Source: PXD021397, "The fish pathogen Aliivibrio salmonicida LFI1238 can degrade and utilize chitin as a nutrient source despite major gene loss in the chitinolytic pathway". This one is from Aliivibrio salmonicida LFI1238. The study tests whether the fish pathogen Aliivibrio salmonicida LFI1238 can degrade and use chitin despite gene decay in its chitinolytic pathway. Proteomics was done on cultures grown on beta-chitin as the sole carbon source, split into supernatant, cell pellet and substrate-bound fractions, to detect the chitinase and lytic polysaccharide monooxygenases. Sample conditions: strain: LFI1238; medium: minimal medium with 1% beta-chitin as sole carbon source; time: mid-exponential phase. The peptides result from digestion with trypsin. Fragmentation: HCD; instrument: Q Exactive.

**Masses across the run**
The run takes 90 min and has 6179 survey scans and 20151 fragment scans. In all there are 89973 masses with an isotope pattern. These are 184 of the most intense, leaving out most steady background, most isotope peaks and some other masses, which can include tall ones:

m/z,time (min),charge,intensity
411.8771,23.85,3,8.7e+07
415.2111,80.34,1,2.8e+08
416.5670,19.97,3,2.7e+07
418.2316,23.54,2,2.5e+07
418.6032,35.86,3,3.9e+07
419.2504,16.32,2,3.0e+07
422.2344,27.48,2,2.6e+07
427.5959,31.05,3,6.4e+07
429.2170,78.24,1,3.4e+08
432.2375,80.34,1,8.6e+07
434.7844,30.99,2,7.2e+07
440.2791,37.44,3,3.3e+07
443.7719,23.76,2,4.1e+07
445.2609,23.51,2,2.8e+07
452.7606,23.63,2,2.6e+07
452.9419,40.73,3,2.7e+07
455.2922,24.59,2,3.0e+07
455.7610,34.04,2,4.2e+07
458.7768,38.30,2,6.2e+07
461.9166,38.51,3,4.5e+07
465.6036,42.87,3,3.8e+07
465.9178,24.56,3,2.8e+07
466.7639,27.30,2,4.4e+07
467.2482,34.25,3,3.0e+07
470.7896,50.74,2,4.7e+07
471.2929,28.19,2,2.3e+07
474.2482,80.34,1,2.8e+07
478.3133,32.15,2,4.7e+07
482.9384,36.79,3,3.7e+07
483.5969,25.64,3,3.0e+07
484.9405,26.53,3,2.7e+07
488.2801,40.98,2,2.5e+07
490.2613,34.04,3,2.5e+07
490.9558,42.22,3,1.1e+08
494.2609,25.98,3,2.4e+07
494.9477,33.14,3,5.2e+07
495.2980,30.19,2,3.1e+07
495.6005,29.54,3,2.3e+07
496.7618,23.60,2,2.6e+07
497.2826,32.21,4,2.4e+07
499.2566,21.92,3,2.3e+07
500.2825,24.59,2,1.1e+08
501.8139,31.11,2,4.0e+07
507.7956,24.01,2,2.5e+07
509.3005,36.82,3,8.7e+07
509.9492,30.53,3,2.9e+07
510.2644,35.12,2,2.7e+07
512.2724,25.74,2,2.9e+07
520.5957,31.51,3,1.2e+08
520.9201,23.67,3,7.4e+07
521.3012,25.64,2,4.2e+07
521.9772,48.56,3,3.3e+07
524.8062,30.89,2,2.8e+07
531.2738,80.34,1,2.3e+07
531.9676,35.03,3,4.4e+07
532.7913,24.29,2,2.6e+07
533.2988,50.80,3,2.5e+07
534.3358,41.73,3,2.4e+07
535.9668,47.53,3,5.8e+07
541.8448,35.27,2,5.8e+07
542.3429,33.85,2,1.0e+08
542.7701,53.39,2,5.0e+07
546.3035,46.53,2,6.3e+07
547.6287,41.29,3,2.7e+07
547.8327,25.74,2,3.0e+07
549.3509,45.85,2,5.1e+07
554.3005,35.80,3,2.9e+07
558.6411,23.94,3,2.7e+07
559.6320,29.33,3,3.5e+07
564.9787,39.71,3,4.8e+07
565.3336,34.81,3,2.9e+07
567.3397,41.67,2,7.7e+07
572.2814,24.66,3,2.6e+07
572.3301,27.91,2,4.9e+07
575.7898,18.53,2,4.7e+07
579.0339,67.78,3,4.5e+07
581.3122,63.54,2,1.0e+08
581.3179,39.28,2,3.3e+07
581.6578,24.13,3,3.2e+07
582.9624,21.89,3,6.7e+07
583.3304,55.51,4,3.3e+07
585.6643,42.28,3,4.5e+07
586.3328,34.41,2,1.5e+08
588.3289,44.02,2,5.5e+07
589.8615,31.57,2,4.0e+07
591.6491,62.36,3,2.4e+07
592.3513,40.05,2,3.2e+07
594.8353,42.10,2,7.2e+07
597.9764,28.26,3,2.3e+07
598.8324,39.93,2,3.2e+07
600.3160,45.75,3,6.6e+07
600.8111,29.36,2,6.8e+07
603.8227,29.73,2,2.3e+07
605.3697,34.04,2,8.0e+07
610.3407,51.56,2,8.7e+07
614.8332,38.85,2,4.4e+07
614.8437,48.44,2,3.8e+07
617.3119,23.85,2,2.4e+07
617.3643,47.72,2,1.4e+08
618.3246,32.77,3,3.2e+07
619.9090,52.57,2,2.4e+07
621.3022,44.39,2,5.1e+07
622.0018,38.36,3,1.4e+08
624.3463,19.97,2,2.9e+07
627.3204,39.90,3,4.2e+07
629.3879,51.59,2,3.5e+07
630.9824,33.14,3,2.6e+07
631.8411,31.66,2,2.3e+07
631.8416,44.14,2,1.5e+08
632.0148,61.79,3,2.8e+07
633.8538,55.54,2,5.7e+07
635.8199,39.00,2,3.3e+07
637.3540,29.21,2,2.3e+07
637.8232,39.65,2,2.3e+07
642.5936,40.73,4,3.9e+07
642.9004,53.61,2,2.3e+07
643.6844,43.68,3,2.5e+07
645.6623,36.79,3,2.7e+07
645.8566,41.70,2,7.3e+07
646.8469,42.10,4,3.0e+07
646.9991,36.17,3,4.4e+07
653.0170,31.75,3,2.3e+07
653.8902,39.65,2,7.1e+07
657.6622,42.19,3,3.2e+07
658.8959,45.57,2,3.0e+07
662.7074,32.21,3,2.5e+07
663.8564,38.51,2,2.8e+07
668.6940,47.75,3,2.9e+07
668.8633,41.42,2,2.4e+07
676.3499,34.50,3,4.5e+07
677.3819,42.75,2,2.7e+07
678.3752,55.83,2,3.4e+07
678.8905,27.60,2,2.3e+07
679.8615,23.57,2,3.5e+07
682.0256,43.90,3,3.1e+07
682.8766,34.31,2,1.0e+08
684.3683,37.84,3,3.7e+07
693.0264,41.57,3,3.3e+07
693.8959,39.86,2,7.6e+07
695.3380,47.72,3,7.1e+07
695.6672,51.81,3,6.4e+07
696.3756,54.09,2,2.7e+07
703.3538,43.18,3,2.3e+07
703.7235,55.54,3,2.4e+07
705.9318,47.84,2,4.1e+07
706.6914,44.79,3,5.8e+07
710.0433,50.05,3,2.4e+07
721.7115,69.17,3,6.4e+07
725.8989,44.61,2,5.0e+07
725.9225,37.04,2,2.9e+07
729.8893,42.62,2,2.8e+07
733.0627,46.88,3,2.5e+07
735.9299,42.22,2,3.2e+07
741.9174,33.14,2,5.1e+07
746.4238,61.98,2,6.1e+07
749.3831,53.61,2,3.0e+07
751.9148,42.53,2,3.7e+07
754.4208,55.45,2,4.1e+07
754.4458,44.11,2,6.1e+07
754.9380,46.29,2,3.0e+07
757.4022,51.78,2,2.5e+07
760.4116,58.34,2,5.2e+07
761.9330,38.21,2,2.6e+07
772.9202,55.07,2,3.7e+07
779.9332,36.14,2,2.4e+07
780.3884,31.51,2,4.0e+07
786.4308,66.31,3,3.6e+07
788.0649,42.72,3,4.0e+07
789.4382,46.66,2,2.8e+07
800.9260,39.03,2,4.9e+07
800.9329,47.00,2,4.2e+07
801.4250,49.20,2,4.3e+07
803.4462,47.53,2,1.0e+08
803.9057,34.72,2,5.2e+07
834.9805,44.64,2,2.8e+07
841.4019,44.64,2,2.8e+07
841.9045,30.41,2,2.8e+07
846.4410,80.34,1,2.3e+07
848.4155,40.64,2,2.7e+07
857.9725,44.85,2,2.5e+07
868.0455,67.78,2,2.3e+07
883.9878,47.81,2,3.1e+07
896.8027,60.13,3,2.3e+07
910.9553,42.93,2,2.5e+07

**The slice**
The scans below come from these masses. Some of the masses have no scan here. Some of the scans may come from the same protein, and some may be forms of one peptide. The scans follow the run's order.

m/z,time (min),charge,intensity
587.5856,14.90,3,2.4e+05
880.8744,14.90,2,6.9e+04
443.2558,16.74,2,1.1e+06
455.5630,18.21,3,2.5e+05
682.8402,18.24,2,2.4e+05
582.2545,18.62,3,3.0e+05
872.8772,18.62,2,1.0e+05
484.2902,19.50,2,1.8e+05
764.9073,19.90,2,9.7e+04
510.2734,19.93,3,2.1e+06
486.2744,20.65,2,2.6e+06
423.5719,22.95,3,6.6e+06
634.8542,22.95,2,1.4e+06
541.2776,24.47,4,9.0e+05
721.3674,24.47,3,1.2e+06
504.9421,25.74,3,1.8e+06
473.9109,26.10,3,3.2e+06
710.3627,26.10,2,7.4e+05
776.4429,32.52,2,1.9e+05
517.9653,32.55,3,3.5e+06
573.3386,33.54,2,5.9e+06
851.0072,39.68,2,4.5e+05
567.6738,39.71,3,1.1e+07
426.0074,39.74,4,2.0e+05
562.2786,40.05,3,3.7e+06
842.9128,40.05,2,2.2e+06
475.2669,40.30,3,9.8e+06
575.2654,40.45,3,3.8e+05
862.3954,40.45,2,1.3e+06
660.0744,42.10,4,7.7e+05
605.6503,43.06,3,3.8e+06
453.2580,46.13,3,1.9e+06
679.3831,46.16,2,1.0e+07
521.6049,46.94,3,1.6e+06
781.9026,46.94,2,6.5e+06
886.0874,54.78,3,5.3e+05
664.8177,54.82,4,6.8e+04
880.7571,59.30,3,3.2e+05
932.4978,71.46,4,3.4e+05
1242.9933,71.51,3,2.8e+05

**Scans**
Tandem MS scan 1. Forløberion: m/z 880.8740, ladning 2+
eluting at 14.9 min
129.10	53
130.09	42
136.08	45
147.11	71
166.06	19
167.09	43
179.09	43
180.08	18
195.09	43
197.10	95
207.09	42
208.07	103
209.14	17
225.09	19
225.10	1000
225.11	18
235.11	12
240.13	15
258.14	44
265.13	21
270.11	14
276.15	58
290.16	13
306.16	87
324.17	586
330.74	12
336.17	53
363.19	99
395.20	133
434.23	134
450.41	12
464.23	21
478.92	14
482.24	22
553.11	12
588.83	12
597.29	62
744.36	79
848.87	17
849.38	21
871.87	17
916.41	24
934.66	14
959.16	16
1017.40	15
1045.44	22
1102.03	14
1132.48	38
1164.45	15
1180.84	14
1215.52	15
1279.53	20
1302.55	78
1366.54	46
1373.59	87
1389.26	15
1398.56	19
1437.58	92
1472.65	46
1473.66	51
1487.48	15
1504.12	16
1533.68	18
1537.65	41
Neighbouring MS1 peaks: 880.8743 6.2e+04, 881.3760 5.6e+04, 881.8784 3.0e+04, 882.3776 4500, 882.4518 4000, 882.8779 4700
Peak assignments:
147.11,y1 +K
276.15,y2 +E
363.19,y3 +S
434.23,y4 +A
597.29,y5 +Y
744.36,y6 +F
916.41,y8 +GD
1045.44,y9 +E
1132.48,y10 +S
1279.53,y11 +M[+15.9949]
1366.54,y12 +S
1437.58,y13 +A
225.10,b2 +SH
324.17,b3 +V
395.20,b4 +A
482.24,b5 +S
1017.40,b10
1164.45,b11 +F
1398.56,b13 +YA
129.10,y1-H2O
130.09,y1-NH3
258.14,y2-H2O
1215.52,y11-CH4SO
1302.55,y12-CH4SO
1373.59,y13-CH4SO
1472.65,y14-CH4SO
207.09,b2-H2O
306.16,b3-H2O
464.23,b5-H2O
197.10,a2
848.87,parent-CH4SO++
871.87,parent-H2O++
235.11,int(YA)
136.08,imm. Y
1473.66,y14-CH4SO iso1
Peptide: SHVASM[+15.9949]SEGDFYASEK 0.99

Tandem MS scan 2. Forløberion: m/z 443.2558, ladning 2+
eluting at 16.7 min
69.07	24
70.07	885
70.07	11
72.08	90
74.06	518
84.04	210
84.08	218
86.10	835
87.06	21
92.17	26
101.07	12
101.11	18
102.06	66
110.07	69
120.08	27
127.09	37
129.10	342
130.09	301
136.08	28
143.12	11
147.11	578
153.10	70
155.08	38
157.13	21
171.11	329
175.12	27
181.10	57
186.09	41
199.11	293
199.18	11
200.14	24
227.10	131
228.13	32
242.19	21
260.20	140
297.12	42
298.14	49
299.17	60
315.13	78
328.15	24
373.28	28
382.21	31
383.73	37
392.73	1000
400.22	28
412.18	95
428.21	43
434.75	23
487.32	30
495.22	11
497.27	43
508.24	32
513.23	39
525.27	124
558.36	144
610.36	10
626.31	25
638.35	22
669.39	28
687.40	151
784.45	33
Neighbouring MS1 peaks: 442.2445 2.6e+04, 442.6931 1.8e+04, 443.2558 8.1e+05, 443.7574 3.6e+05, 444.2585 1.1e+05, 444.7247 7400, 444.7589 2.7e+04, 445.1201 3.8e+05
Peak assignments:
147.11,y1 +K
260.20,y2 +I
373.28,y3 +I
487.32,y4 +N
558.36,y5 +A
687.40,y6 +E
784.45,y7 +P
392.73,y7++
199.11,b2 +TP
328.15,b3 +E
513.23,b5 +AN
626.31,b6 +I
129.10,y1-H2O
130.09,y1-NH3
242.19,y2-H2O
669.39,y6-H2O
383.73,y7-H2O++
181.10,b2-H2O
495.22,b5-H2O
74.06,a1
171.11,a2
186.09,int(AN)
200.14,int(NI-CO)
227.10,int(PE)
228.13,int(NI)
297.12,int(EAN-H2O)
298.14,int(PEA)
299.17,int(ANI)
315.13,int(EAN)
412.18,int(PEAN)
428.21,int(EANI)
525.27,int(PEANI)
638.35,int(PEANII)
70.07,imm. P
84.04,imm. E-H2O
84.08,imm. K-NH3
86.10,imm. L/I
87.06,imm. N
101.11,imm. K
102.06,imm. E
Peptide: TPEANIIK 0.99

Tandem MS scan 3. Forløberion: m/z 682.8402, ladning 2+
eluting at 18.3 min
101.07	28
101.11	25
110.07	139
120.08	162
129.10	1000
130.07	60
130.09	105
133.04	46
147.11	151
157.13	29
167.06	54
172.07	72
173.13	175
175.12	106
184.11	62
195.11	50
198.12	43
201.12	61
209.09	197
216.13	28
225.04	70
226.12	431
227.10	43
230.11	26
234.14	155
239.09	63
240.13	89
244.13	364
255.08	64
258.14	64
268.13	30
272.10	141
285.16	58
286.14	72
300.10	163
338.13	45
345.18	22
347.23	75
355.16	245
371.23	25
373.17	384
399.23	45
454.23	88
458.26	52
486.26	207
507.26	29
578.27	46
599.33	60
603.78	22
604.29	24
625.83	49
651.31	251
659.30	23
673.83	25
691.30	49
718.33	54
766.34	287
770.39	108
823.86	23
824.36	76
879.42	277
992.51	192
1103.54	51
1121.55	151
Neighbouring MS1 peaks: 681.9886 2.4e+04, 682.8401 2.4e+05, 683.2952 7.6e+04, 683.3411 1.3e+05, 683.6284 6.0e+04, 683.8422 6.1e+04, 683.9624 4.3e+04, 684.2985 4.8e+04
Peak assignments:
147.11,y1 +K
234.14,y2 +S
347.23,y3 +L
507.26,y4 +C[+57.0215]
651.31,y6 +GS
766.34,y7 +D
879.42,y8 +I
992.51,y9 +I
1121.55,y10 +E
244.13,b2 +DK
373.17,b3 +E
486.26,b4 +I
599.33,b5 +I
129.10,y1-H2O
130.09,y1-NH3
1103.54,y10-H2O
226.12,b2-H2O
227.10,b2-NH3
355.16,b3-H2O
216.13,a2
345.18,a3
458.26,a4
673.83,parent-H2O++
173.13,int(LS-CO)
201.12,int(LS)
240.13,int(KE-H2O)
258.14,int(KE)
286.14,int(IDG)
371.23,int(KEI)
101.11,imm. K
133.04,imm. C(cam)
Peptide: DKEIIDGSC[+57.0215]LSK 0.99

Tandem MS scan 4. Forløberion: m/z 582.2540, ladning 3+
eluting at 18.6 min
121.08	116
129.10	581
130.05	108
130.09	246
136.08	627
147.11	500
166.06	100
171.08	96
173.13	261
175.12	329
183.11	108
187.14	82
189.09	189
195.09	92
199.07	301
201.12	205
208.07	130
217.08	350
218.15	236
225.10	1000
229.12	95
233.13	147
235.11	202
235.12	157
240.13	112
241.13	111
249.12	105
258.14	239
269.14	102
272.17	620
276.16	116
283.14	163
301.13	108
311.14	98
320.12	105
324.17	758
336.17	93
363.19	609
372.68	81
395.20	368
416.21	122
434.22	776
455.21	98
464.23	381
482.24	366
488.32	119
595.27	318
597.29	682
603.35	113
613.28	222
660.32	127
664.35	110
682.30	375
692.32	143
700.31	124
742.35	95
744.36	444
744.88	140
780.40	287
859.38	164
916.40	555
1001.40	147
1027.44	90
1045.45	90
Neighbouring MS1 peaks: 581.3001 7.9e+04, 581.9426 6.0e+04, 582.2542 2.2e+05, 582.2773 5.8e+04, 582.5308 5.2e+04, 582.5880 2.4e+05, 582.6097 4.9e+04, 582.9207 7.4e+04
Compared with scan 1, the neutral mass is about 15.99 Da lighter. Shared peaks include scan 1's y1, y2, y3, y4, y5, y6, y8 and y9. Shifted by that mass: scan 1's b10 to 1001.40.
Peak assignments:
147.11,y1 +K
276.16,y2 +E
363.19,y3 +S
434.22,y4 +A
597.29,y5 +Y
744.36,y6 +F
372.68,y6++
859.38,y7 +D
916.40,y8 +G
1045.45,y9 +E
225.10,b2 +SH
324.17,b3 +V
395.20,b4 +A
482.24,b5 +S
613.28,b6 +M
700.31,b7 +S
1001.40,b10 +EGD
129.10,y1-H2O
130.09,y1-NH3
258.14,y2-H2O
416.21,y4-H2O
1027.44,y9-H2O
464.23,b5-H2O
595.27,b6-H2O
682.30,b7-H2O
189.09,int(SE-CO)
199.07,int(SE-H2O)
217.08,int(SE)
235.11,int(YA)
283.14,int(FY-CO)
311.14,int(FY)
320.12,int(GDF)
136.08,imm. Y
Peptide: SHVASMSEGDFYASEK 0.99

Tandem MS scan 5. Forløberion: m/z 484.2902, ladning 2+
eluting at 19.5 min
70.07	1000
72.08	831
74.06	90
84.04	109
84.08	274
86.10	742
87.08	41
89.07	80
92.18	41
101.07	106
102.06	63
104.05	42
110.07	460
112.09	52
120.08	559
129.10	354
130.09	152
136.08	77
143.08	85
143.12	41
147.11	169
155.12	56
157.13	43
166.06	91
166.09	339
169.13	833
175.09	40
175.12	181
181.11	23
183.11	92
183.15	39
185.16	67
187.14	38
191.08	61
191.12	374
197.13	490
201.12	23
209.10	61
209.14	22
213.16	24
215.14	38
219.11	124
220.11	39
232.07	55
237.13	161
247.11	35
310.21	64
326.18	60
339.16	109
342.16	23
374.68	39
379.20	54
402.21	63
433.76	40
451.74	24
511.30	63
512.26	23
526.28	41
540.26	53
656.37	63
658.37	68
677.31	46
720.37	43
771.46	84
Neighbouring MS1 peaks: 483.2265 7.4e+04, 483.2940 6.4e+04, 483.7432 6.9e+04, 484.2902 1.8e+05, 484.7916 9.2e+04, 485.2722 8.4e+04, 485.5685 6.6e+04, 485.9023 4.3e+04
Peak assignments:
147.11,y1 +K
511.30,y5
658.37,y6 +F
771.46,y7 +I
197.13,b2 +PV
310.21,b3 +I
326.18,b6++ +FGH
129.10,y1-H2O
130.09,y1-NH3
169.13,a2
181.11,int(HA-CO)
185.16,int(VI-CO)
209.10,int(HA)
213.16,int(VI)
342.16,int(FGH)
70.07,imm. P
72.08,imm. V
84.08,imm. K-NH3
86.10,imm. L/I
110.07,imm. H
120.08,imm. F
Peptide: PVIFGHAVK 0.45; or anything else 0.55

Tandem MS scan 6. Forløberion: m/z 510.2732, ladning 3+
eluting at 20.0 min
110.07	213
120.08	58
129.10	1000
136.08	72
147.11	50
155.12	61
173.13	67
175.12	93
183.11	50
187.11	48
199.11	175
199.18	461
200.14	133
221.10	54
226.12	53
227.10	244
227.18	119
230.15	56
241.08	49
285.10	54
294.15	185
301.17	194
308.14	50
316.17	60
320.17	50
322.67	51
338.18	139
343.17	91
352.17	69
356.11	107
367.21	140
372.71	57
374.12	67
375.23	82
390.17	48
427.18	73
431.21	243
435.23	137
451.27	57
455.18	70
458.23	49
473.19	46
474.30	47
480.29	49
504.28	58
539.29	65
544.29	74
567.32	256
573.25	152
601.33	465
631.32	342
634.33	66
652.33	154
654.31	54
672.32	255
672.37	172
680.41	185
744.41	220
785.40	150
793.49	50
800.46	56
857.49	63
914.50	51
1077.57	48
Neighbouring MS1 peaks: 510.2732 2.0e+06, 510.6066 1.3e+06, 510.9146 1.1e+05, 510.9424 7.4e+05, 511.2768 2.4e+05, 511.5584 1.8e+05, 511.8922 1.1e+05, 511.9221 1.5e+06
Peak assignments:
147.11,y1 +K
294.15,y2 +M[+15.9949]
431.21,y3 +H
544.29,y4 +L
631.32,y5 +S
316.17,y5++
744.41,y6 +L
372.71,y6++
857.49,y7 +L
200.14,b2 +AK
458.23,b4 +EE
573.25,b5 +D
672.32,b6 +V
785.40,b7 +L
129.10,y1-H2O
230.15,y2-CH4SO
367.21,y3-CH4SO
480.29,y4-CH4SO
567.32,y5-CH4SO
680.41,y6-CH4SO
793.49,y7-CH4SO
183.11,b2-NH3
221.10,b4-NH3++
654.31,b6-H2O
320.17,int(SLH-H2O)
338.18,int(SLH)
356.11,int(EED-H2O)
374.12,int(EED)
451.27,int(LSLH)
473.19,int(EEDV)
110.07,imm. H
Peptide: AKEEDVLLSLHM[+15.9949]K 0.99
Probably mixed in: LLPEYNKAPEVTR (3+, m/z 510.62): y1 175.12, b2 227.18, y3 375.23, y4 504.28, y5 601.33, y6 672.37, y7 800.46, y8 914.50, y9 1077.57

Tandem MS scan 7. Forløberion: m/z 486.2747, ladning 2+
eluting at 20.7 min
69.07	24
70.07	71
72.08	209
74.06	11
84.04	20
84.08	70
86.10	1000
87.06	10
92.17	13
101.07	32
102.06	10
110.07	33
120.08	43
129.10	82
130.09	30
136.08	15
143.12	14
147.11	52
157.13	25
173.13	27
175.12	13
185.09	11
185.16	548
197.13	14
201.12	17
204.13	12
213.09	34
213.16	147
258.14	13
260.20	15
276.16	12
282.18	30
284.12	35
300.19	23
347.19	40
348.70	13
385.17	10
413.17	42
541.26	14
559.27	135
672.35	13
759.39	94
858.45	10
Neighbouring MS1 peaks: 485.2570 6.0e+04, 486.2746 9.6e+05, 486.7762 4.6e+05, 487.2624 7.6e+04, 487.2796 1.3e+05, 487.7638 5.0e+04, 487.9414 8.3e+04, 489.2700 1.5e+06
Peak assignments:
147.11,y1 +K
276.16,y2 +E
347.19,y3 +A
559.27,y5 +PD
672.35,y6 +L
759.39,y7 +S
858.45,y8 +V
213.16,b2 +IV
300.19,b3 +S
129.10,y1-H2O
130.09,y1-NH3
258.14,y2-H2O
541.26,y5-H2O
282.18,b3-H2O
185.16,a2
173.13,int(SL-CO)
185.09,int(PD-CO)
201.12,int(SL)
213.09,int(PD)
284.12,int(PDA)
413.17,int(PDAE)
70.07,imm. P
72.08,imm. V
84.04,imm. E-H2O
84.08,imm. K-NH3
86.10,imm. L/I
102.06,imm. E
Peptide: IVSLPDAEK 0.99

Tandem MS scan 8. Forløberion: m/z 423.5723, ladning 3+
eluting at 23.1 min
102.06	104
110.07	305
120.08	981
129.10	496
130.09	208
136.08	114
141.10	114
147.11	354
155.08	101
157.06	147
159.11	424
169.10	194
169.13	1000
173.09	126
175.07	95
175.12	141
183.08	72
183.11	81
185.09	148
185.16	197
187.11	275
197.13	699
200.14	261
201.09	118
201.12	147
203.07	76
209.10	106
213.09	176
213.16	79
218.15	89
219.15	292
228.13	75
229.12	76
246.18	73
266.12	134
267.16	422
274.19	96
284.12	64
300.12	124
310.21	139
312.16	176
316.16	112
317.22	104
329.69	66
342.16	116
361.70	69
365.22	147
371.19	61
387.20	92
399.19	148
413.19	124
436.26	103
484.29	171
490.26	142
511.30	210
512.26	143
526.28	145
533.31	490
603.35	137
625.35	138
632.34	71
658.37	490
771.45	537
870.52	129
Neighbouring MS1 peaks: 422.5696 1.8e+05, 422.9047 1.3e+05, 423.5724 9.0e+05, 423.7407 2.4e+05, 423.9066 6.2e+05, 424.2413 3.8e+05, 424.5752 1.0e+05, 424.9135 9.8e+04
Peak assignments:
147.11,y1 +K
246.18,y2 +V
317.22,y3 +A
159.11,y3++
511.30,y5 +GH
658.37,y6 +F
329.69,y6++
771.45,y7 +I
870.52,y8 +V
484.29,y9++ +P
187.11,b2 +VS
399.19,b4 +DP
512.26,b10++
129.10,y1-H2O
130.09,y1-NH3
169.10,b2-H2O
284.12,b3-H2O
371.19,a4
266.12,int(GHA)
300.12,int(SDP)
310.21,int(PVI)
312.16,int(DPV)
342.16,int(FGH)
413.19,int(FGHA)
110.07,imm. H
120.08,imm. F
Peptide: VSDPVIFGHAVK 0.99

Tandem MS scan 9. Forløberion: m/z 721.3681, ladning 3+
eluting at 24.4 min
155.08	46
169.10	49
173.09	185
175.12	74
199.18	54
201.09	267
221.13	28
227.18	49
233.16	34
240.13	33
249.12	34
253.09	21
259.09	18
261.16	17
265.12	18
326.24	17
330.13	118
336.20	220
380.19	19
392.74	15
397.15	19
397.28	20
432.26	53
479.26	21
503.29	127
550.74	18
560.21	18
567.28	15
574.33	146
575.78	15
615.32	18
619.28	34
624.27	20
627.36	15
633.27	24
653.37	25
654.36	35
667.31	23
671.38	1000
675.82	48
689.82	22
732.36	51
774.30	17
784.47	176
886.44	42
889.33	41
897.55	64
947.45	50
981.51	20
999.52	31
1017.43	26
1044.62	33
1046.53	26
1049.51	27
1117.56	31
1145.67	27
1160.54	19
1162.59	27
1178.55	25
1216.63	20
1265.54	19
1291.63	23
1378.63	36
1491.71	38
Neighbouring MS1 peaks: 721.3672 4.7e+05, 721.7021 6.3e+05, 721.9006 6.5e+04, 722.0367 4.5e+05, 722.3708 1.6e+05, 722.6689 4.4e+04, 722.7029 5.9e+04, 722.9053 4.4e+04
Peak assignments:
175.12,y1 +R
432.26,y4 +GTV
503.29,y5 +A
574.33,y6 +A
671.38,y7 +P
336.20,y7++
784.47,y8 +L
392.74,y8++
897.55,y9 +I
1044.62,y10 +F
1145.67,y11 +T
981.51,y18++
201.09,b2 +AE
330.13,b3 +E
774.30,b7
889.33,b8 +D
1017.43,b9 +K
1265.54,b11 +TF
633.27,b11++
1378.63,b12 +I
689.82,b12++
1491.71,b13 +L
653.37,y7-H2O
654.36,y7-NH3
550.74,b10-H2O++
624.27,b11-H2O++
173.09,a2
169.10,int(PA)
221.13,int(TF-CO)
233.16,int(FI-CO)
240.13,int(PAA)
249.12,int(TF)
253.09,int(HD)
259.09,int(EE)
261.16,int(FI)
397.15,int(GSHD)
Peptide: AEEYGSHDKTFILPAAGTVR 0.99
Probably mixed in: LIVAVNTNESVQR (2+, m/z 721.90): b2 227.18, b3 326.24, b4 397.28, y6 732.36, y8 947.45, y9 1046.53, y10 1117.56, y11 1216.63

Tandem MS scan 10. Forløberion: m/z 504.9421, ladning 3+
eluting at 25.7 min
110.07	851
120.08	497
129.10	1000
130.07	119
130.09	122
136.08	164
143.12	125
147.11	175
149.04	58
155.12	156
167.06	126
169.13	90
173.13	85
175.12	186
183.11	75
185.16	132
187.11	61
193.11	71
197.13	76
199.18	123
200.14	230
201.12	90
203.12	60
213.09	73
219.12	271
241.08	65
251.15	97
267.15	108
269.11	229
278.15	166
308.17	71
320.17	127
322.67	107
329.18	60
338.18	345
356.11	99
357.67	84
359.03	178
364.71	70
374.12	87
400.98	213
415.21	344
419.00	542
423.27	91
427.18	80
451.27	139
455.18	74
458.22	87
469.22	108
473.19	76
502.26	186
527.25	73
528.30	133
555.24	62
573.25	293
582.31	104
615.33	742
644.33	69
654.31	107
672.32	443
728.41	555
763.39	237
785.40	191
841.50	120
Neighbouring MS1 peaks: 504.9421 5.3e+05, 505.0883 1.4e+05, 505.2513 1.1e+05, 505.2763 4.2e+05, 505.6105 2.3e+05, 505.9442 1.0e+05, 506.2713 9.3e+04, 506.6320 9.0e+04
Relative to scan 6, this peptide measures about 15.99 Da lighter. Shared peaks include scan 6's b2, b4, b5, b6, b7 and y1. Moved by the same mass, divided by the ion's charge: that scan's y2 to 278.15, y3 to 415.21, y4 to 528.30, y5 to 615.33, y5++ to 308.17.
Peak assignments:
147.11,y1 +K
278.15,y2 +M
415.21,y3 +H
528.30,y4 +L
615.33,y5 +S
308.17,y5++
728.41,y6 +L
364.71,y6++
841.50,y7 +L
200.14,b2 +AK
329.18,b3 +E
458.22,b4 +E
573.25,b5 +D
672.32,b6 +V
785.40,b7 +L
129.10,y1-H2O
130.09,y1-NH3
183.11,b2-NH3
555.24,b5-H2O
654.31,b6-H2O
644.33,a6
173.13,int(LS-CO)
201.12,int(LS)
251.15,int(LH)
269.11,int(HM)
320.17,int(SLH-H2O)
338.18,int(SLH)
356.11,int(EED-H2O)
374.12,int(EED)
451.27,int(LSLH)
469.22,int(SLHM)
473.19,int(EEDV)
110.07,imm. H
Peptide: AKEEDVLLSLHMK 0.99

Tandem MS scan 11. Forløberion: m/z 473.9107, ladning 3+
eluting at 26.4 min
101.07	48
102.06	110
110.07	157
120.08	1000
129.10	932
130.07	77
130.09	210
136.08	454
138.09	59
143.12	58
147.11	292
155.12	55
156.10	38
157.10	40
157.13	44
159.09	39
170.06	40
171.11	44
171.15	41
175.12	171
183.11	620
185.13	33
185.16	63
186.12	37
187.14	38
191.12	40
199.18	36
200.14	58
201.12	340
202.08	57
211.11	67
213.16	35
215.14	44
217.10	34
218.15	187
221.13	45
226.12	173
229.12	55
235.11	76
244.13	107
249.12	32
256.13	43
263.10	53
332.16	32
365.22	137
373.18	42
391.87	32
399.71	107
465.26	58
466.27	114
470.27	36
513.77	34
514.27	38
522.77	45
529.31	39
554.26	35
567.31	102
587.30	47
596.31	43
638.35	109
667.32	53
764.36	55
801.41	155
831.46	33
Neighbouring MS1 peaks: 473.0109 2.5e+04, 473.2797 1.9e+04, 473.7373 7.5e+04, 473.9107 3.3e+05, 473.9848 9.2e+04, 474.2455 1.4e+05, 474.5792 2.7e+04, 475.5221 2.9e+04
Peak assignments:
147.11,y1 +K
218.15,y2 +A
365.22,y3 +F
183.11,y3++
466.27,y4 +T
567.31,y5 +T
638.35,y6 +A
801.41,y7 +Y
465.26,y8++ +K
522.77,y9++ +D
596.31,y10++ +F
229.12,b2 +EV
129.10,y1-H2O
130.09,y1-NH3
200.14,y2-H2O
513.77,y9-H2O++
587.30,y10-H2O++
211.11,b2-H2O
764.36,b6-H2O
102.06,a1
201.12,a2
221.13,int(TF-CO)
235.11,int(YA)
244.13,int(DK)
249.12,int(TF)
263.10,int(FD)
554.26,int(FDKY)
120.08,imm. F
136.08,imm. Y
514.27,y9-H2O++ iso1
Peptide: EVFDKYATTFAK 0.99

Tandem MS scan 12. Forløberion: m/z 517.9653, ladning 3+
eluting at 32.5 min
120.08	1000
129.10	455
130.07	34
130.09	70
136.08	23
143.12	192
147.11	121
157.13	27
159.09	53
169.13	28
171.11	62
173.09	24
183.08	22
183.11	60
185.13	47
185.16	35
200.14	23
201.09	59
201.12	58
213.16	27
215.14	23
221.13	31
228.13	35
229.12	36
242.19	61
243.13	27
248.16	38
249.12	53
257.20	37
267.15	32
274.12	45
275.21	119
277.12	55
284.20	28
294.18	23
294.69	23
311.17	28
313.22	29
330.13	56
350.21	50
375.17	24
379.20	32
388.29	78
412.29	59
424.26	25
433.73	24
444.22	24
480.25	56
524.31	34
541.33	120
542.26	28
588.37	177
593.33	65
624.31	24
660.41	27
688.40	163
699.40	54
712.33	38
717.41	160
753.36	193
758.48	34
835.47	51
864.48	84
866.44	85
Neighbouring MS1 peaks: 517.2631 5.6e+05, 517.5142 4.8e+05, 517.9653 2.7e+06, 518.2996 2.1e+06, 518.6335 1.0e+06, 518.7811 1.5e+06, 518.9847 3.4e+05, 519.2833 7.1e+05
Peak assignments:
147.11,y1 +K
275.21,y2 +K
388.29,y3 +I
588.37,y5 +AE
294.69,y5++
717.41,y6 +E
864.48,y7 +F
200.14,b2 +KA
313.22,b3 +L
412.29,b4 +V
541.33,b5 +E
688.40,b6 +F
835.47,b7 +F
129.10,y1-H2O
130.09,y1-NH3
257.20,y2-H2O
699.40,y6-H2O
350.21,y6-H2O++
183.11,b2-NH3
524.31,b5-NH3
660.41,a6
157.13,int(AL-CO)
173.09,int(EA-CO)
183.08,int(EA-H2O)
185.13,int(AL)
185.16,int(LV-CO)
201.09,int(EA)
201.12,int(VE-CO)
213.16,int(LV)
215.14,int(EI-CO)
229.12,int(VE)
242.19,int(IK)
243.13,int(EI)
249.12,int(EF-CO)
277.12,int(EF)
284.20,int(ALV)
330.13,int(EAE)
120.08,imm. F
Peptide: KALVEFFEAEIKK 0.99

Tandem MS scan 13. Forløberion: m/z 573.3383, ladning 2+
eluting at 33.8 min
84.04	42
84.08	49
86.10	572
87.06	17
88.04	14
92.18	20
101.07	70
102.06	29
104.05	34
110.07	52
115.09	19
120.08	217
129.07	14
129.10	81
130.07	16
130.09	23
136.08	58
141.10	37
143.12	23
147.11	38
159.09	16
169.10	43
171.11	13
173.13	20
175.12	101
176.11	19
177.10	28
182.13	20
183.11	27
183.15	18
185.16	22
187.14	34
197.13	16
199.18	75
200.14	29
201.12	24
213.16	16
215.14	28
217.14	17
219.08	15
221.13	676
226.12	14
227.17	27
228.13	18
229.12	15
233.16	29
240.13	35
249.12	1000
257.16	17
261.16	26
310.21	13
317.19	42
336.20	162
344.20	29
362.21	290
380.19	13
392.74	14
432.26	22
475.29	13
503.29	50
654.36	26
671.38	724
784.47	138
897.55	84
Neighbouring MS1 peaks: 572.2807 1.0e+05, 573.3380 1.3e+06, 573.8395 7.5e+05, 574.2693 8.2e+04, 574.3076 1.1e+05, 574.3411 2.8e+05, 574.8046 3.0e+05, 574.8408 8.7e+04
Against scan 9, the neutral mass is about 1016.42 Da lighter. Shared peaks include scan 9's y1, y4, y5, y7, y7++, y8, y8++ and y9. Shifted by that mass: that scan's b11 to 249.12 (b2 here), b12 to 362.21 (b3 here), b13 to 475.29 (b4 here).
Peak assignments:
175.12,y1 +R
432.26,y4 +GTV
503.29,y5 +A
671.38,y7 +PA
336.20,y7++
784.47,y8 +L
392.74,y8++
897.55,y9 +I
249.12,b2 +TF
362.21,b3 +I
475.29,b4 +L
257.16,y2-NH3
654.36,y7-NH3
344.20,b3-H2O
221.13,a2
101.07,int(AG-CO)
129.07,int(AG)
141.10,int(PA-CO)
169.10,int(PA)
173.13,int(TV-CO)
183.11,int(TV-H2O)
199.18,int(IL-CO)
201.12,int(TV)
227.17,int(IL)
233.16,int(FI-CO)
240.13,int(PAA)
261.16,int(FI)
86.10,imm. L/I
120.08,imm. F
Peptide: TFILPAAGTVR 0.99

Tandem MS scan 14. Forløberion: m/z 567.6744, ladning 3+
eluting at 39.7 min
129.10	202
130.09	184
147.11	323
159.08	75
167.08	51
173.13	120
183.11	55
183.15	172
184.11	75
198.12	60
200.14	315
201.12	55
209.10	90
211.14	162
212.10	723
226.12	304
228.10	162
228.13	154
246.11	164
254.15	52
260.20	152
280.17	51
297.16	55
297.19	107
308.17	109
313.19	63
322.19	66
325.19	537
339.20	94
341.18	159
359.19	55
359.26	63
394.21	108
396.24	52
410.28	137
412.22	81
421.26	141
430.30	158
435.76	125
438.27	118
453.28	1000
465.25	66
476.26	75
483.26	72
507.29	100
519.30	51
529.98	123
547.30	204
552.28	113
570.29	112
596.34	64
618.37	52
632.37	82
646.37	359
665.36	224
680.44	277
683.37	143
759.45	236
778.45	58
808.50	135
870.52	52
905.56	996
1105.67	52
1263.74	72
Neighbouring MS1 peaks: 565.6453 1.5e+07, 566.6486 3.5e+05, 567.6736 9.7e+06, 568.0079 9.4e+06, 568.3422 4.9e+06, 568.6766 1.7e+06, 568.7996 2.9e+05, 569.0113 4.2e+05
Peak assignments:
147.11,y1 +K
260.20,y2 +I
359.26,y3 +V
430.30,y4 +A
680.44,y6 +LH
808.50,y7 +Q
905.56,y8 +P
453.28,y8++
1105.67,y10 +SI
1263.74,y12 +SA
632.37,y12++
529.98,y15+++ +PNI
211.14,b2 +LP
325.19,b3 +N
438.27,b4 +I
596.34,b6 +SA
683.37,b7 +S
129.10,y1-H2O
130.09,y1-NH3
396.24,y7-NH3++
507.29,b5-H2O
665.36,b7-H2O
778.45,b8-H2O
183.15,a2
297.19,a3
410.28,a4
159.08,int(SA)
173.13,int(IS-CO)
183.11,int(IS-H2O)
184.11,int(PN-CO)
198.12,int(PQ-CO)
200.14,int(NI-CO)
201.12,int(IS)
209.10,int(HA)
212.10,int(PN)
226.12,int(PQ)
228.10,int(SAS-H2O)
228.13,int(NI)
246.11,int(SAS)
308.17,int(HAV)
322.19,int(LHA)
339.20,int(IPQ)
359.19,int(ISAS)
412.22,int(PNIS)
421.26,int(LHAV)
476.26,int(PQLH)
483.26,int(PNISA)
547.30,int(PQLHA)
570.29,int(PNISAS)
646.37,int(PQLHAV)
Peptide: LPNISASIPQLHAVIK 0.98

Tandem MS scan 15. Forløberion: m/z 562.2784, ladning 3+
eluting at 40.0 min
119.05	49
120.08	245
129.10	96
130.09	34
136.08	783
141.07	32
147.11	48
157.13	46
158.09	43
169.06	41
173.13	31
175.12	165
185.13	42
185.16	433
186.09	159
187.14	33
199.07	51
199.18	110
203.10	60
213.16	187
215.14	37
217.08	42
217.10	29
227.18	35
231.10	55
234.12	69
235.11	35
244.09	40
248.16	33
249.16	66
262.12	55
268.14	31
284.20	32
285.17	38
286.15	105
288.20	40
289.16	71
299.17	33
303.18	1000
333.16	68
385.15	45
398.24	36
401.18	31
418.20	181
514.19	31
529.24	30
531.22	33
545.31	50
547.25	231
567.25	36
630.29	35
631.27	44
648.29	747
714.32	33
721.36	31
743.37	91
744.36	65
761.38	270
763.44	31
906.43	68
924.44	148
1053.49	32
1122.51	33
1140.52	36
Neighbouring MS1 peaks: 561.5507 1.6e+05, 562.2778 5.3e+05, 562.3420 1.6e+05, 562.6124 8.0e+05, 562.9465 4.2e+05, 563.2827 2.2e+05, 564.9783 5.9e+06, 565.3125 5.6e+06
Peak assignments:
175.12,y1 +R
303.18,y2 +Q
418.20,y3 +D
547.25,y4 +E
648.29,y5 +T
1053.49,y8 +EYL
1140.52,y9 +S
213.16,b2 +VI
284.20,b3 +A
398.24,b4 +N
545.31,b5 +F
761.38,b7 +SE
924.44,b8 +Y
158.09,y1-NH3
285.17,y2-H2O
286.15,y2-NH3
401.18,y3-NH3
529.24,y4-H2O
630.29,y5-H2O
631.27,y5-NH3
1122.51,y9-H2O
743.37,b7-H2O
744.36,b7-NH3
906.43,b8-H2O
185.16,a2
157.13,int(IA-CO)
185.13,int(IA)
186.09,int(AN)
187.14,int(LT-CO)
199.07,int(SE-H2O)
203.10,int(TE-CO)
215.14,int(LT)
217.08,int(SE)
217.10,int(FS-H2O)
231.10,int(TE)
234.12,int(NF-CO)
235.11,int(FS)
244.09,int(DQ)
262.12,int(NF)
299.17,int(IAN)
333.16,int(ANF)
120.08,imm. F
136.08,imm. Y
Peptide: VIANFSEYLTEDQR 0.99

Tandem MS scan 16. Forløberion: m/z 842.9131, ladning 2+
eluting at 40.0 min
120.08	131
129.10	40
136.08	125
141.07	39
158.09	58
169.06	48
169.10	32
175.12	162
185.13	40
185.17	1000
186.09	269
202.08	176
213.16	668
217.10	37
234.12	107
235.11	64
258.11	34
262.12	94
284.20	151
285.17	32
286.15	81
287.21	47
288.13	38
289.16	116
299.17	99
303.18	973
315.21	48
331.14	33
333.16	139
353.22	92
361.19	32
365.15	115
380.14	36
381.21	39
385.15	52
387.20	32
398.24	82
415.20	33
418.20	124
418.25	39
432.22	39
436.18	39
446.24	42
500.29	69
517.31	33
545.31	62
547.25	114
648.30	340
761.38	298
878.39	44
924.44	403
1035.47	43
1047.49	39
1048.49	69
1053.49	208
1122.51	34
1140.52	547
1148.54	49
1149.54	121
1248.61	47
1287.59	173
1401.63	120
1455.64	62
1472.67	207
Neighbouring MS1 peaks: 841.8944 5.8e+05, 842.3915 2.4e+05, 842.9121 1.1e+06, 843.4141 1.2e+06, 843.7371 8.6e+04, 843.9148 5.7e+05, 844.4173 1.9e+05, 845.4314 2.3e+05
The same neutral mass as scan 15, in a different charge state and at about the same time. The peaks in common include that scan's b8, y1, y2, y3, y4, y5, y8 and y9.
Peak assignments:
175.12,y1 +R
303.18,y2 +Q
418.20,y3 +D
547.25,y4 +E
648.30,y5 +T
1053.49,y8 +EYL
1140.52,y9 +S
1287.59,y10 +F
1401.63,y11 +N
1472.67,y12 +A
213.16,b2 +VI
284.20,b3 +A
398.24,b4 +N
545.31,b5 +F
761.38,b7 +SE
924.44,b8 +Y
158.09,y1-NH3
285.17,y2-H2O
286.15,y2-NH3
1035.47,y8-H2O
1122.51,y9-H2O
1455.64,y12-NH3
381.21,b4-NH3
185.17,a2
517.31,a5
185.13,int(IA)
186.09,int(AN)
217.10,int(FS-H2O)
234.12,int(NF-CO)
235.11,int(FS)
262.12,int(NF)
299.17,int(IAN)
333.16,int(ANF)
380.14,int(SEY)
446.24,int(IANF)
120.08,imm. F
136.08,imm. Y
Peptide: VIANFSEYLTEDQR 0.99

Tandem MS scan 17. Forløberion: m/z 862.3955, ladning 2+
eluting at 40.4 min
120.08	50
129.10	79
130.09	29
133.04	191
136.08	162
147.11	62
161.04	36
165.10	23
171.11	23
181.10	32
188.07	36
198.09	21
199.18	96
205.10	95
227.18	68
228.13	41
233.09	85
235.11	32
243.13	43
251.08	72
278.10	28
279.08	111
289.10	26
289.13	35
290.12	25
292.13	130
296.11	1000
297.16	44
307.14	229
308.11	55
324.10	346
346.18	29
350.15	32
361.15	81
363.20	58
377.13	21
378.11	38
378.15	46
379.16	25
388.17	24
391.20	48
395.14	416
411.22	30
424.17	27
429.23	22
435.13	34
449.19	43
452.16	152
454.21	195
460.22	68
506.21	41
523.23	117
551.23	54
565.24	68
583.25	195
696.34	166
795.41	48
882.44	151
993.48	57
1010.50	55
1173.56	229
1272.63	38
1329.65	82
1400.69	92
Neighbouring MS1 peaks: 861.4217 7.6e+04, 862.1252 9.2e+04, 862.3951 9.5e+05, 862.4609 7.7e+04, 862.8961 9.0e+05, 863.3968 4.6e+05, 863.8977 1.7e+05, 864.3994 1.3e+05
Peak assignments:
147.11,y1 +K
307.14,y2 +C[+57.0215]
454.21,y3 +F
583.25,y4 +E
696.34,y5 +I
795.41,y6 +V
882.44,y7 +S
1010.50,y8 +Q
1173.56,y9 +Y
1272.63,y10 +V
1329.65,y11 +G
1400.69,y12 +A
324.10,b2 +C[+57.0215]Y
395.14,b3 +A
452.16,b4 +G
551.23,b5 +V
129.10,y1-H2O
130.09,y1-NH3
289.13,y2-H2O
290.12,y2-NH3
565.24,y4-H2O
993.48,y8-NH3
377.13,b3-H2O
133.04,a1
296.11,a2
424.17,a4
523.23,a5
228.13,int(AGV)
235.11,int(YA)
243.13,int(IE)
292.13,int(YQ)
308.11,int(FC[+57.0215])
361.15,int(YQS-H2O)
379.16,int(YQS)
391.20,int(VYQ)
429.23,int(SVIE)
120.08,imm. F
136.08,imm. Y
Peptide: C[+57.0215]YAGVYQSVIEFC[+57.0215]K 0.99

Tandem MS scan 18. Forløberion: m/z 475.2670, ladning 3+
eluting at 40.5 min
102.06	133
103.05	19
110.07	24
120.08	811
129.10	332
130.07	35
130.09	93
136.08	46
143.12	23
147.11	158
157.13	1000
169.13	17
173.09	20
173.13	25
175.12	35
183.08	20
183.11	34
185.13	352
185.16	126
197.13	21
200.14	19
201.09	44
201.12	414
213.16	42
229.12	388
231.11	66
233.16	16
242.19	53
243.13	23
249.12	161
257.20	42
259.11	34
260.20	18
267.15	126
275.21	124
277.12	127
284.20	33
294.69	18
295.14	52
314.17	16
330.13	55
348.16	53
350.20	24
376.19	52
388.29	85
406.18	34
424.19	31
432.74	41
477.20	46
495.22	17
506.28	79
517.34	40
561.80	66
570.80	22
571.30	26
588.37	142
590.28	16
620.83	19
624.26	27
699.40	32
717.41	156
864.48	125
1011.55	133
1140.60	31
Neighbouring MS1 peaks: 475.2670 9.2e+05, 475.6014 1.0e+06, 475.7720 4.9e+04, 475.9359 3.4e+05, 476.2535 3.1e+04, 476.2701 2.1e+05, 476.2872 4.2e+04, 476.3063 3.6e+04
Relative to scan 12, the neutral mass is about 128.09 Da lighter. The peaks in common include that scan's y1, y2, y3, y5, y5++, y6 and y7. Moved by the same mass: scan 12's b3 to 185.13 (b2 here), b4 to 284.20 (b3 here).
Peak assignments:
147.11,y1 +K
275.21,y2 +K
388.29,y3 +I
517.34,y4 +E
588.37,y5 +A
294.69,y5++
717.41,y6 +E
864.48,y7 +F
432.74,y7++
1011.55,y8 +F
506.28,y8++
1140.60,y9 +E
570.80,y9++
185.13,b2 +AL
284.20,b3 +V
129.10,y1-H2O
130.09,y1-NH3
257.20,y2-H2O
699.40,y6-H2O
350.20,y6-H2O++
561.80,y9-H2O++
157.13,a2
173.09,int(EA-CO)
183.08,int(EA-H2O)
185.16,int(LV-CO)
201.09,int(EA)
201.12,int(VE-CO)
213.16,int(LV)
229.12,int(VE)
242.19,int(IK)
243.13,int(EI)
249.12,int(EF-CO)
259.11,int(EF-H2O)
267.15,int(FF-CO)
277.12,int(EF)
295.14,int(FF)
314.17,int(AEI)
330.13,int(EAE)
348.16,int(FEA)
376.19,int(VEF)
406.18,int(EFF-H2O)
424.19,int(EFF)
477.20,int(FEAE)
495.22,int(FFEA)
102.06,imm. E
120.08,imm. F
571.30,y9++ iso1
Peptide: ALVEFFEAEIKK 0.99

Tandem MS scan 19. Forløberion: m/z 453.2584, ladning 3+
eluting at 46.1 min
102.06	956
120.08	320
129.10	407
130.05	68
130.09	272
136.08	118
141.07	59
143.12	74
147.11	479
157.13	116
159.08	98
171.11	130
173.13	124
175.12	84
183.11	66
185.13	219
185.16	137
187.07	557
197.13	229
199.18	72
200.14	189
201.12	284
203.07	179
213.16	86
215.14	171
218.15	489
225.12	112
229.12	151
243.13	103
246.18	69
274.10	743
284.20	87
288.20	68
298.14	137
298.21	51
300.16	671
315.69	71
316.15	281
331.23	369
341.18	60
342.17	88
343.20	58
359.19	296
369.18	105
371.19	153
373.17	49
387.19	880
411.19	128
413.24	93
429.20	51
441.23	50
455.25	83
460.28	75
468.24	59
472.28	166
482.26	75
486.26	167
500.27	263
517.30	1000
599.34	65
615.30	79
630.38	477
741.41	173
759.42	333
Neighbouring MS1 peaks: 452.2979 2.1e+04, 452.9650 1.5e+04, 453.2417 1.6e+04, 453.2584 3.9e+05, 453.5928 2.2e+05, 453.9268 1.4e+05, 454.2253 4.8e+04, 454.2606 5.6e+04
Peak assignments:
147.11,y1 +K
218.15,y2 +A
331.23,y3 +L
460.28,y4 +E
517.30,y5 +G
630.38,y6 +L
315.69,y6++
759.42,y7 +E
201.12,b2 +IS
316.15,b3 +D
387.19,b4 +A
500.27,b5 +L
599.34,b6 +V
129.10,y1-H2O
130.09,y1-NH3
200.14,y2-H2O
741.41,y7-H2O
183.11,b2-H2O
298.14,b3-H2O
369.18,b4-H2O
482.26,b5-H2O
173.13,a2
359.19,a4
472.28,a5
143.12,int(LG-CO)
157.13,int(AL-CO)
159.08,int(DA-CO)
171.11,int(LG)
185.13,int(AL)
185.16,int(LV-CO)
187.07,int(DA)
203.07,int(SD)
213.16,int(LV)
215.14,int(EL-CO)
225.12,int(EL-H2O)
229.12,int(VE)
243.13,int(EL)
274.10,int(SDA)
284.20,int(ALV)
300.16,int(DAL)
371.19,int(GELA)
413.24,int(ALVE)
429.20,int(ELGE)
102.06,imm. E
Peptide: ISDALVELGELAK 0.99

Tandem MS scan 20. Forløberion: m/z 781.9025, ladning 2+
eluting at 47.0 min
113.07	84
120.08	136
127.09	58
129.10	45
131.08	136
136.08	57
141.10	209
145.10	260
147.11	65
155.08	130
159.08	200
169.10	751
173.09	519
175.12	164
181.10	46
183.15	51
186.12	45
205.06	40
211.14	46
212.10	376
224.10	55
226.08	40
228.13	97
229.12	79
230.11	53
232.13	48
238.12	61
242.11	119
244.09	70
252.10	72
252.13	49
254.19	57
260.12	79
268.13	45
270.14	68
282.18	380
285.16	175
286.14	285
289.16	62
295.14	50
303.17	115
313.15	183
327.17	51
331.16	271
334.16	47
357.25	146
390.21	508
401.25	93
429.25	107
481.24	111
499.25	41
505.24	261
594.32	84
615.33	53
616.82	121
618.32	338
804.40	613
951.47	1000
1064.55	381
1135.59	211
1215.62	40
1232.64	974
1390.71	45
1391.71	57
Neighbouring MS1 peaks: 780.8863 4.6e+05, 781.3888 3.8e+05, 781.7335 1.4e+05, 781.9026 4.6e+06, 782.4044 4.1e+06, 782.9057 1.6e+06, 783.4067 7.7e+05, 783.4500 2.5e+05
Peak assignments:
175.12,y1 +R
289.16,y2 +N
390.21,y3 +T
505.24,y4 +D
618.32,y5 +L
804.40,y6 +W
951.47,y7 +F
1064.55,y8 +I
1135.59,y9 +A
1232.64,y10 +P
616.82,y10++
1390.71,y12 +GT
173.09,b2 +AT
230.11,b3 +G
331.16,b4 +T
499.25,b6 +PA
1215.62,y10-NH3
155.08,b2-H2O
212.10,b3-H2O
313.15,b4-H2O
481.24,b6-H2O
594.32,b7-H2O
145.10,a2
303.17,a4
131.08,int(TG-CO)
141.10,int(PA-CO)
159.08,int(TG)
169.10,int(PA)
229.12,int(LD)
242.11,int(TGT-H2O)
252.13,int(TPA-H2O)
260.12,int(TGT)
270.14,int(TPA)
282.18,int(PAI)
327.17,int(GTPA)
334.16,int(FW)
429.25,int(PAIF)
615.33,int(PAIFW)
120.08,imm. F
1391.71,y12 iso1
Peptide: ATGTPAIFWLDTNR 0.99

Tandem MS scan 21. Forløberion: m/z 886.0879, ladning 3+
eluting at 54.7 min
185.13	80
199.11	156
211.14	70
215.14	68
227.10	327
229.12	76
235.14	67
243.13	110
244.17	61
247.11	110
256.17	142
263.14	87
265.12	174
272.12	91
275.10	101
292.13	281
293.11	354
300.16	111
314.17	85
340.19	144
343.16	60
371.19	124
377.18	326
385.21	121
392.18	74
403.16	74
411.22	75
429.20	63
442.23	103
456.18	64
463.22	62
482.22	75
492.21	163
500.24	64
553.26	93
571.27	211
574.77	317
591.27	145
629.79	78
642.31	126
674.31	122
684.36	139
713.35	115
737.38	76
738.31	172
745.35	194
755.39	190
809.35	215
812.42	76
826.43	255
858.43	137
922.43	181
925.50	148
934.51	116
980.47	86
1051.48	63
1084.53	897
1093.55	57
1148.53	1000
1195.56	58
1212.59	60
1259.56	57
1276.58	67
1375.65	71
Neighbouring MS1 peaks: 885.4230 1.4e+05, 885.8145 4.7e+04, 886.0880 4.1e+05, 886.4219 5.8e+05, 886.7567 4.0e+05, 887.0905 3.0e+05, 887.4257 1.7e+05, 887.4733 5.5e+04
Peak assignments:
377.18,y3 +SDR
492.21,y4 +D
591.27,y5 +V
738.31,y6 +M[+15.9949]
809.35,y7 +A
922.43,y8 +L
1051.48,y9 +E
1148.53,y10 +P
574.77,y10++
1276.58,y11 +Q
256.17,b3 +AAI
385.21,b4 +E
571.27,b6 +AD
684.36,b7 +L
755.39,b8 +A
826.43,b9 +A
925.50,b10 +V
674.31,y6-CH4SO
745.35,y7-CH4SO
858.43,y8-CH4SO
1084.53,y10-CH4SO
1212.59,y11-CH4SO
1259.56,y11-NH3
629.79,y11-H2O++
1375.65,y12-CH4SO
553.26,b6-H2O
737.38,b8-H2O
185.13,int(AI)
199.11,int(PE-CO)
215.14,int(IE-CO)
227.10,int(PE)
229.12,int(DL)
235.14,int(VY-CO)
243.13,int(IE)
263.14,int(VY)
265.12,int(YE-CO)
275.10,int(YE-H2O)
292.13,int(YQ)
293.11,int(YE)
300.16,int(ADL)
314.17,int(AIE)
340.19,int(PEL)
371.19,int(ADLA)
392.18,int(VYE)
411.22,int(PELA)
429.20,int(IEAD)
456.18,int(YEY)
463.22,int(AVYE)
Peptide: AAIEADLAAVYEYQPELAM[+15.9949]VDSDR 0.98

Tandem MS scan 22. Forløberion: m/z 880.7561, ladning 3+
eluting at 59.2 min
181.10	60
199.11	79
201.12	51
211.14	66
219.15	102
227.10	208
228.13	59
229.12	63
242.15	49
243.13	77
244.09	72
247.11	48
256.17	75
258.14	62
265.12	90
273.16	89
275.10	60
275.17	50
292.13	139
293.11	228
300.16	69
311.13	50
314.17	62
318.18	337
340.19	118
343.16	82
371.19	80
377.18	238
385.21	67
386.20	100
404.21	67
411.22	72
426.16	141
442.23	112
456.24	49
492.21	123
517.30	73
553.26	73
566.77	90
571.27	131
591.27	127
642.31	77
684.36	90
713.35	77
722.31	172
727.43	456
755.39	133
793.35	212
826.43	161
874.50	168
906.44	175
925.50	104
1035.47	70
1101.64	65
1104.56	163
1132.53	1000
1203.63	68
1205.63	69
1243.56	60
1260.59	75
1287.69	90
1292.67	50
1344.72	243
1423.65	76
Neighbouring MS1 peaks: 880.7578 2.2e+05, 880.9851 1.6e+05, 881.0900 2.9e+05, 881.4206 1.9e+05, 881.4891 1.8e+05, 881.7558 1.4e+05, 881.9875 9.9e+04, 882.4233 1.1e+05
Compared with scan 21, this peptide measures about 16.00 Da lighter. Shared peaks include that scan's b6, b7, b8, b9, b10, y3, y4 and y5. Shifted by that mass: scan 21's y6 to 722.31, y7 to 793.35, y8 to 906.44, y9 to 1035.47, y10 to 1132.53.
Peak assignments:
377.18,y3 +SDR
492.21,y4 +D
591.27,y5 +V
722.31,y6 +M
793.35,y7 +A
906.44,y8 +L
1035.47,y9 +E
1132.53,y10 +P
566.77,y10++
1260.59,y11 +Q
1423.65,y12 +Y
256.17,b3 +AAI
385.21,b4 +E
456.24,b5 +A
571.27,b6 +D
684.36,b7 +L
755.39,b8 +A
826.43,b9 +A
925.50,b10 +V
1243.56,y11-NH3
553.26,b6-H2O
199.11,int(PE-CO)
201.12,int(DL-CO)
227.10,int(PE)
229.12,int(DL)
242.15,int(AAV)
243.13,int(IE)
265.12,int(YE-CO)
275.10,int(YE-H2O)
292.13,int(YQ)
293.11,int(YE)
300.16,int(ADL)
314.17,int(AIE)
340.19,int(PEL)
371.19,int(ADLA)
411.22,int(PELA)
Peptide: AAIEADLAAVYEYQPELAMVDSDR 0.99

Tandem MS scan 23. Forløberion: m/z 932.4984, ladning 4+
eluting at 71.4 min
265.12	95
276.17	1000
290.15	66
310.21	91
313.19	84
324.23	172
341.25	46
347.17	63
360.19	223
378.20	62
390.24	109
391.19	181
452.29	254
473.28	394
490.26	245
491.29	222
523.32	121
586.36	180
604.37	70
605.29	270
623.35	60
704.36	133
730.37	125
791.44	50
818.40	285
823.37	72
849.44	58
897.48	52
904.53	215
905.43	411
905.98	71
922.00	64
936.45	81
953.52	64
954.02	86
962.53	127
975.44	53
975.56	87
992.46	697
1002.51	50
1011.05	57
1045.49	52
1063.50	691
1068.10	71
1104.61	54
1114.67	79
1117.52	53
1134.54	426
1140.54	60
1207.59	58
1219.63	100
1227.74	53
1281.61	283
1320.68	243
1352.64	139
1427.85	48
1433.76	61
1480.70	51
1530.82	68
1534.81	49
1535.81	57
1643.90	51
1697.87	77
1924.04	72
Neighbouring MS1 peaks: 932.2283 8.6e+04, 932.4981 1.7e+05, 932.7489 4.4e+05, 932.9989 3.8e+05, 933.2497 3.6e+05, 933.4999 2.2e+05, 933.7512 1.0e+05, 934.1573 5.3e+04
Peak assignments:
276.17,y2 +TR
391.19,y3 +D
490.26,y4 +V
605.29,y5 +D
704.36,y6 +V
818.40,y7 +N
905.43,y8 +S
992.46,y9 +S
1063.50,y10 +A
1134.54,y11 +A
1281.61,y12 +F
1352.64,y13 +A
1480.70,y14 +Q
390.24,b3 +IIY
491.29,b4 +T
604.37,b5 +I
1697.87,b16
849.44,b16++
905.98,b17++ +L
1924.04,b18 +L
962.53,b18++
1011.05,b19++ +P
975.44,y9-NH3
1045.49,y10-H2O
1117.52,y11-NH3
473.28,b4-H2O
586.36,b5-H2O
1002.51,b9-H2O
953.52,b18-H2O++
265.12,int(YT)
290.15,int(AFA)
313.19,int(IQA)
324.23,int(LLP)
347.17,int(QAF)
360.19,int(IYT-H2O)
378.20,int(IYT)
452.29,int(PIIQ)
523.32,int(PIIQA)
954.02,b18-H2O++ iso1
Peptide: IIYTITDEAPALATHSLLPIIQAFAASSNVDVDTR 0.99

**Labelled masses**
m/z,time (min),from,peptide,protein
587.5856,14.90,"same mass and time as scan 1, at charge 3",SHVASM[+15.9949]SEGDFYASEK,icd
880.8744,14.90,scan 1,SHVASM[+15.9949]SEGDFYASEK,icd
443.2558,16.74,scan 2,TPEANIIK,icd
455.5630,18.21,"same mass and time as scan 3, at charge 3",DKEIIDGSC[+57.0215]LSK,icd
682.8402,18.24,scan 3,DKEIIDGSC[+57.0215]LSK,icd
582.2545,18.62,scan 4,SHVASMSEGDFYASEK,icd
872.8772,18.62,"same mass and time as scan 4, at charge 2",SHVASMSEGDFYASEK,icd
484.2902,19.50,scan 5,PVIFGHAVK (only a guess),"icd, if the peptide is right"
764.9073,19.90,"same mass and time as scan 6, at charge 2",AKEEDVLLSLHM[+15.9949]K,icd
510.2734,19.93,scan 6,AKEEDVLLSLHM[+15.9949]K,icd
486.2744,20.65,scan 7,IVSLPDAEK,icd
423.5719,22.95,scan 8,VSDPVIFGHAVK,icd
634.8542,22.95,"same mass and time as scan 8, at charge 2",VSDPVIFGHAVK,icd
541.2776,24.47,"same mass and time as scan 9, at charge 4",AEEYGSHDKTFILPAAGTVR,icd
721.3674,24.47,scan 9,AEEYGSHDKTFILPAAGTVR,icd
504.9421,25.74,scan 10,AKEEDVLLSLHMK,icd
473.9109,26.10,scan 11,EVFDKYATTFAK,icd
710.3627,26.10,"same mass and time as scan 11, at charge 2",EVFDKYATTFAK,icd
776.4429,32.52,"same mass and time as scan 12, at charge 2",KALVEFFEAEIKK,icd
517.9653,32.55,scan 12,KALVEFFEAEIKK,icd
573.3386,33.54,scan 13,TFILPAAGTVR,icd
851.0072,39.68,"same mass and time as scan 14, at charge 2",LPNISASIPQLHAVIK,icd
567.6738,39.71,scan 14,LPNISASIPQLHAVIK,icd
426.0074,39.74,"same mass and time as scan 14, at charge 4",LPNISASIPQLHAVIK,icd
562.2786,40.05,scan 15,VIANFSEYLTEDQR,icd
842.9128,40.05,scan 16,VIANFSEYLTEDQR,icd
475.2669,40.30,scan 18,ALVEFFEAEIKK,icd
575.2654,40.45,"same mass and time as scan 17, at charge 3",C[+57.0215]YAGVYQSVIEFC[+57.0215]K,icd
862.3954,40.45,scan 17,C[+57.0215]YAGVYQSVIEFC[+57.0215]K,icd
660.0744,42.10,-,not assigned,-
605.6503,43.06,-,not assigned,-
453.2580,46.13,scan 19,ISDALVELGELAK,icd
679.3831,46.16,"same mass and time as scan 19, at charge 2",ISDALVELGELAK,icd
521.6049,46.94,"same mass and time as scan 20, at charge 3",ATGTPAIFWLDTNR,icd
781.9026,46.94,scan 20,ATGTPAIFWLDTNR,icd
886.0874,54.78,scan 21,AAIEADLAAVYEYQPELAM[+15.9949]VDSDR,icd
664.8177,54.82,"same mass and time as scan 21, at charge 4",AAIEADLAAVYEYQPELAM[+15.9949]VDSDR,icd
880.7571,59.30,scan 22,AAIEADLAAVYEYQPELAMVDSDR,icd
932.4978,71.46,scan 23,IIYTITDEAPALATHSLLPIIQAFAASSNVDVDTR,icd
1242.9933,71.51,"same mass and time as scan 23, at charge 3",IIYTITDEAPALATHSLLPIIQAFAASSNVDVDTR,icd

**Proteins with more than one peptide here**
- Scans 1, 2, 3, 4, 6, 7, 8, 9, 10, 11, 12, 13, 14, 15, 16, 17, 18, 19, 20, 21, 22 and 23: 18 peptides of Isocitrate dehydrogenase [NADP] (icd, B6EIM0). These scans cover residues 8-42, 50-100, 173-188, 220-257, 263-274, 279-290, 306-338, 383-396, 419-438 and 481-494 of its 742 residues. Scan 5 may belong here too.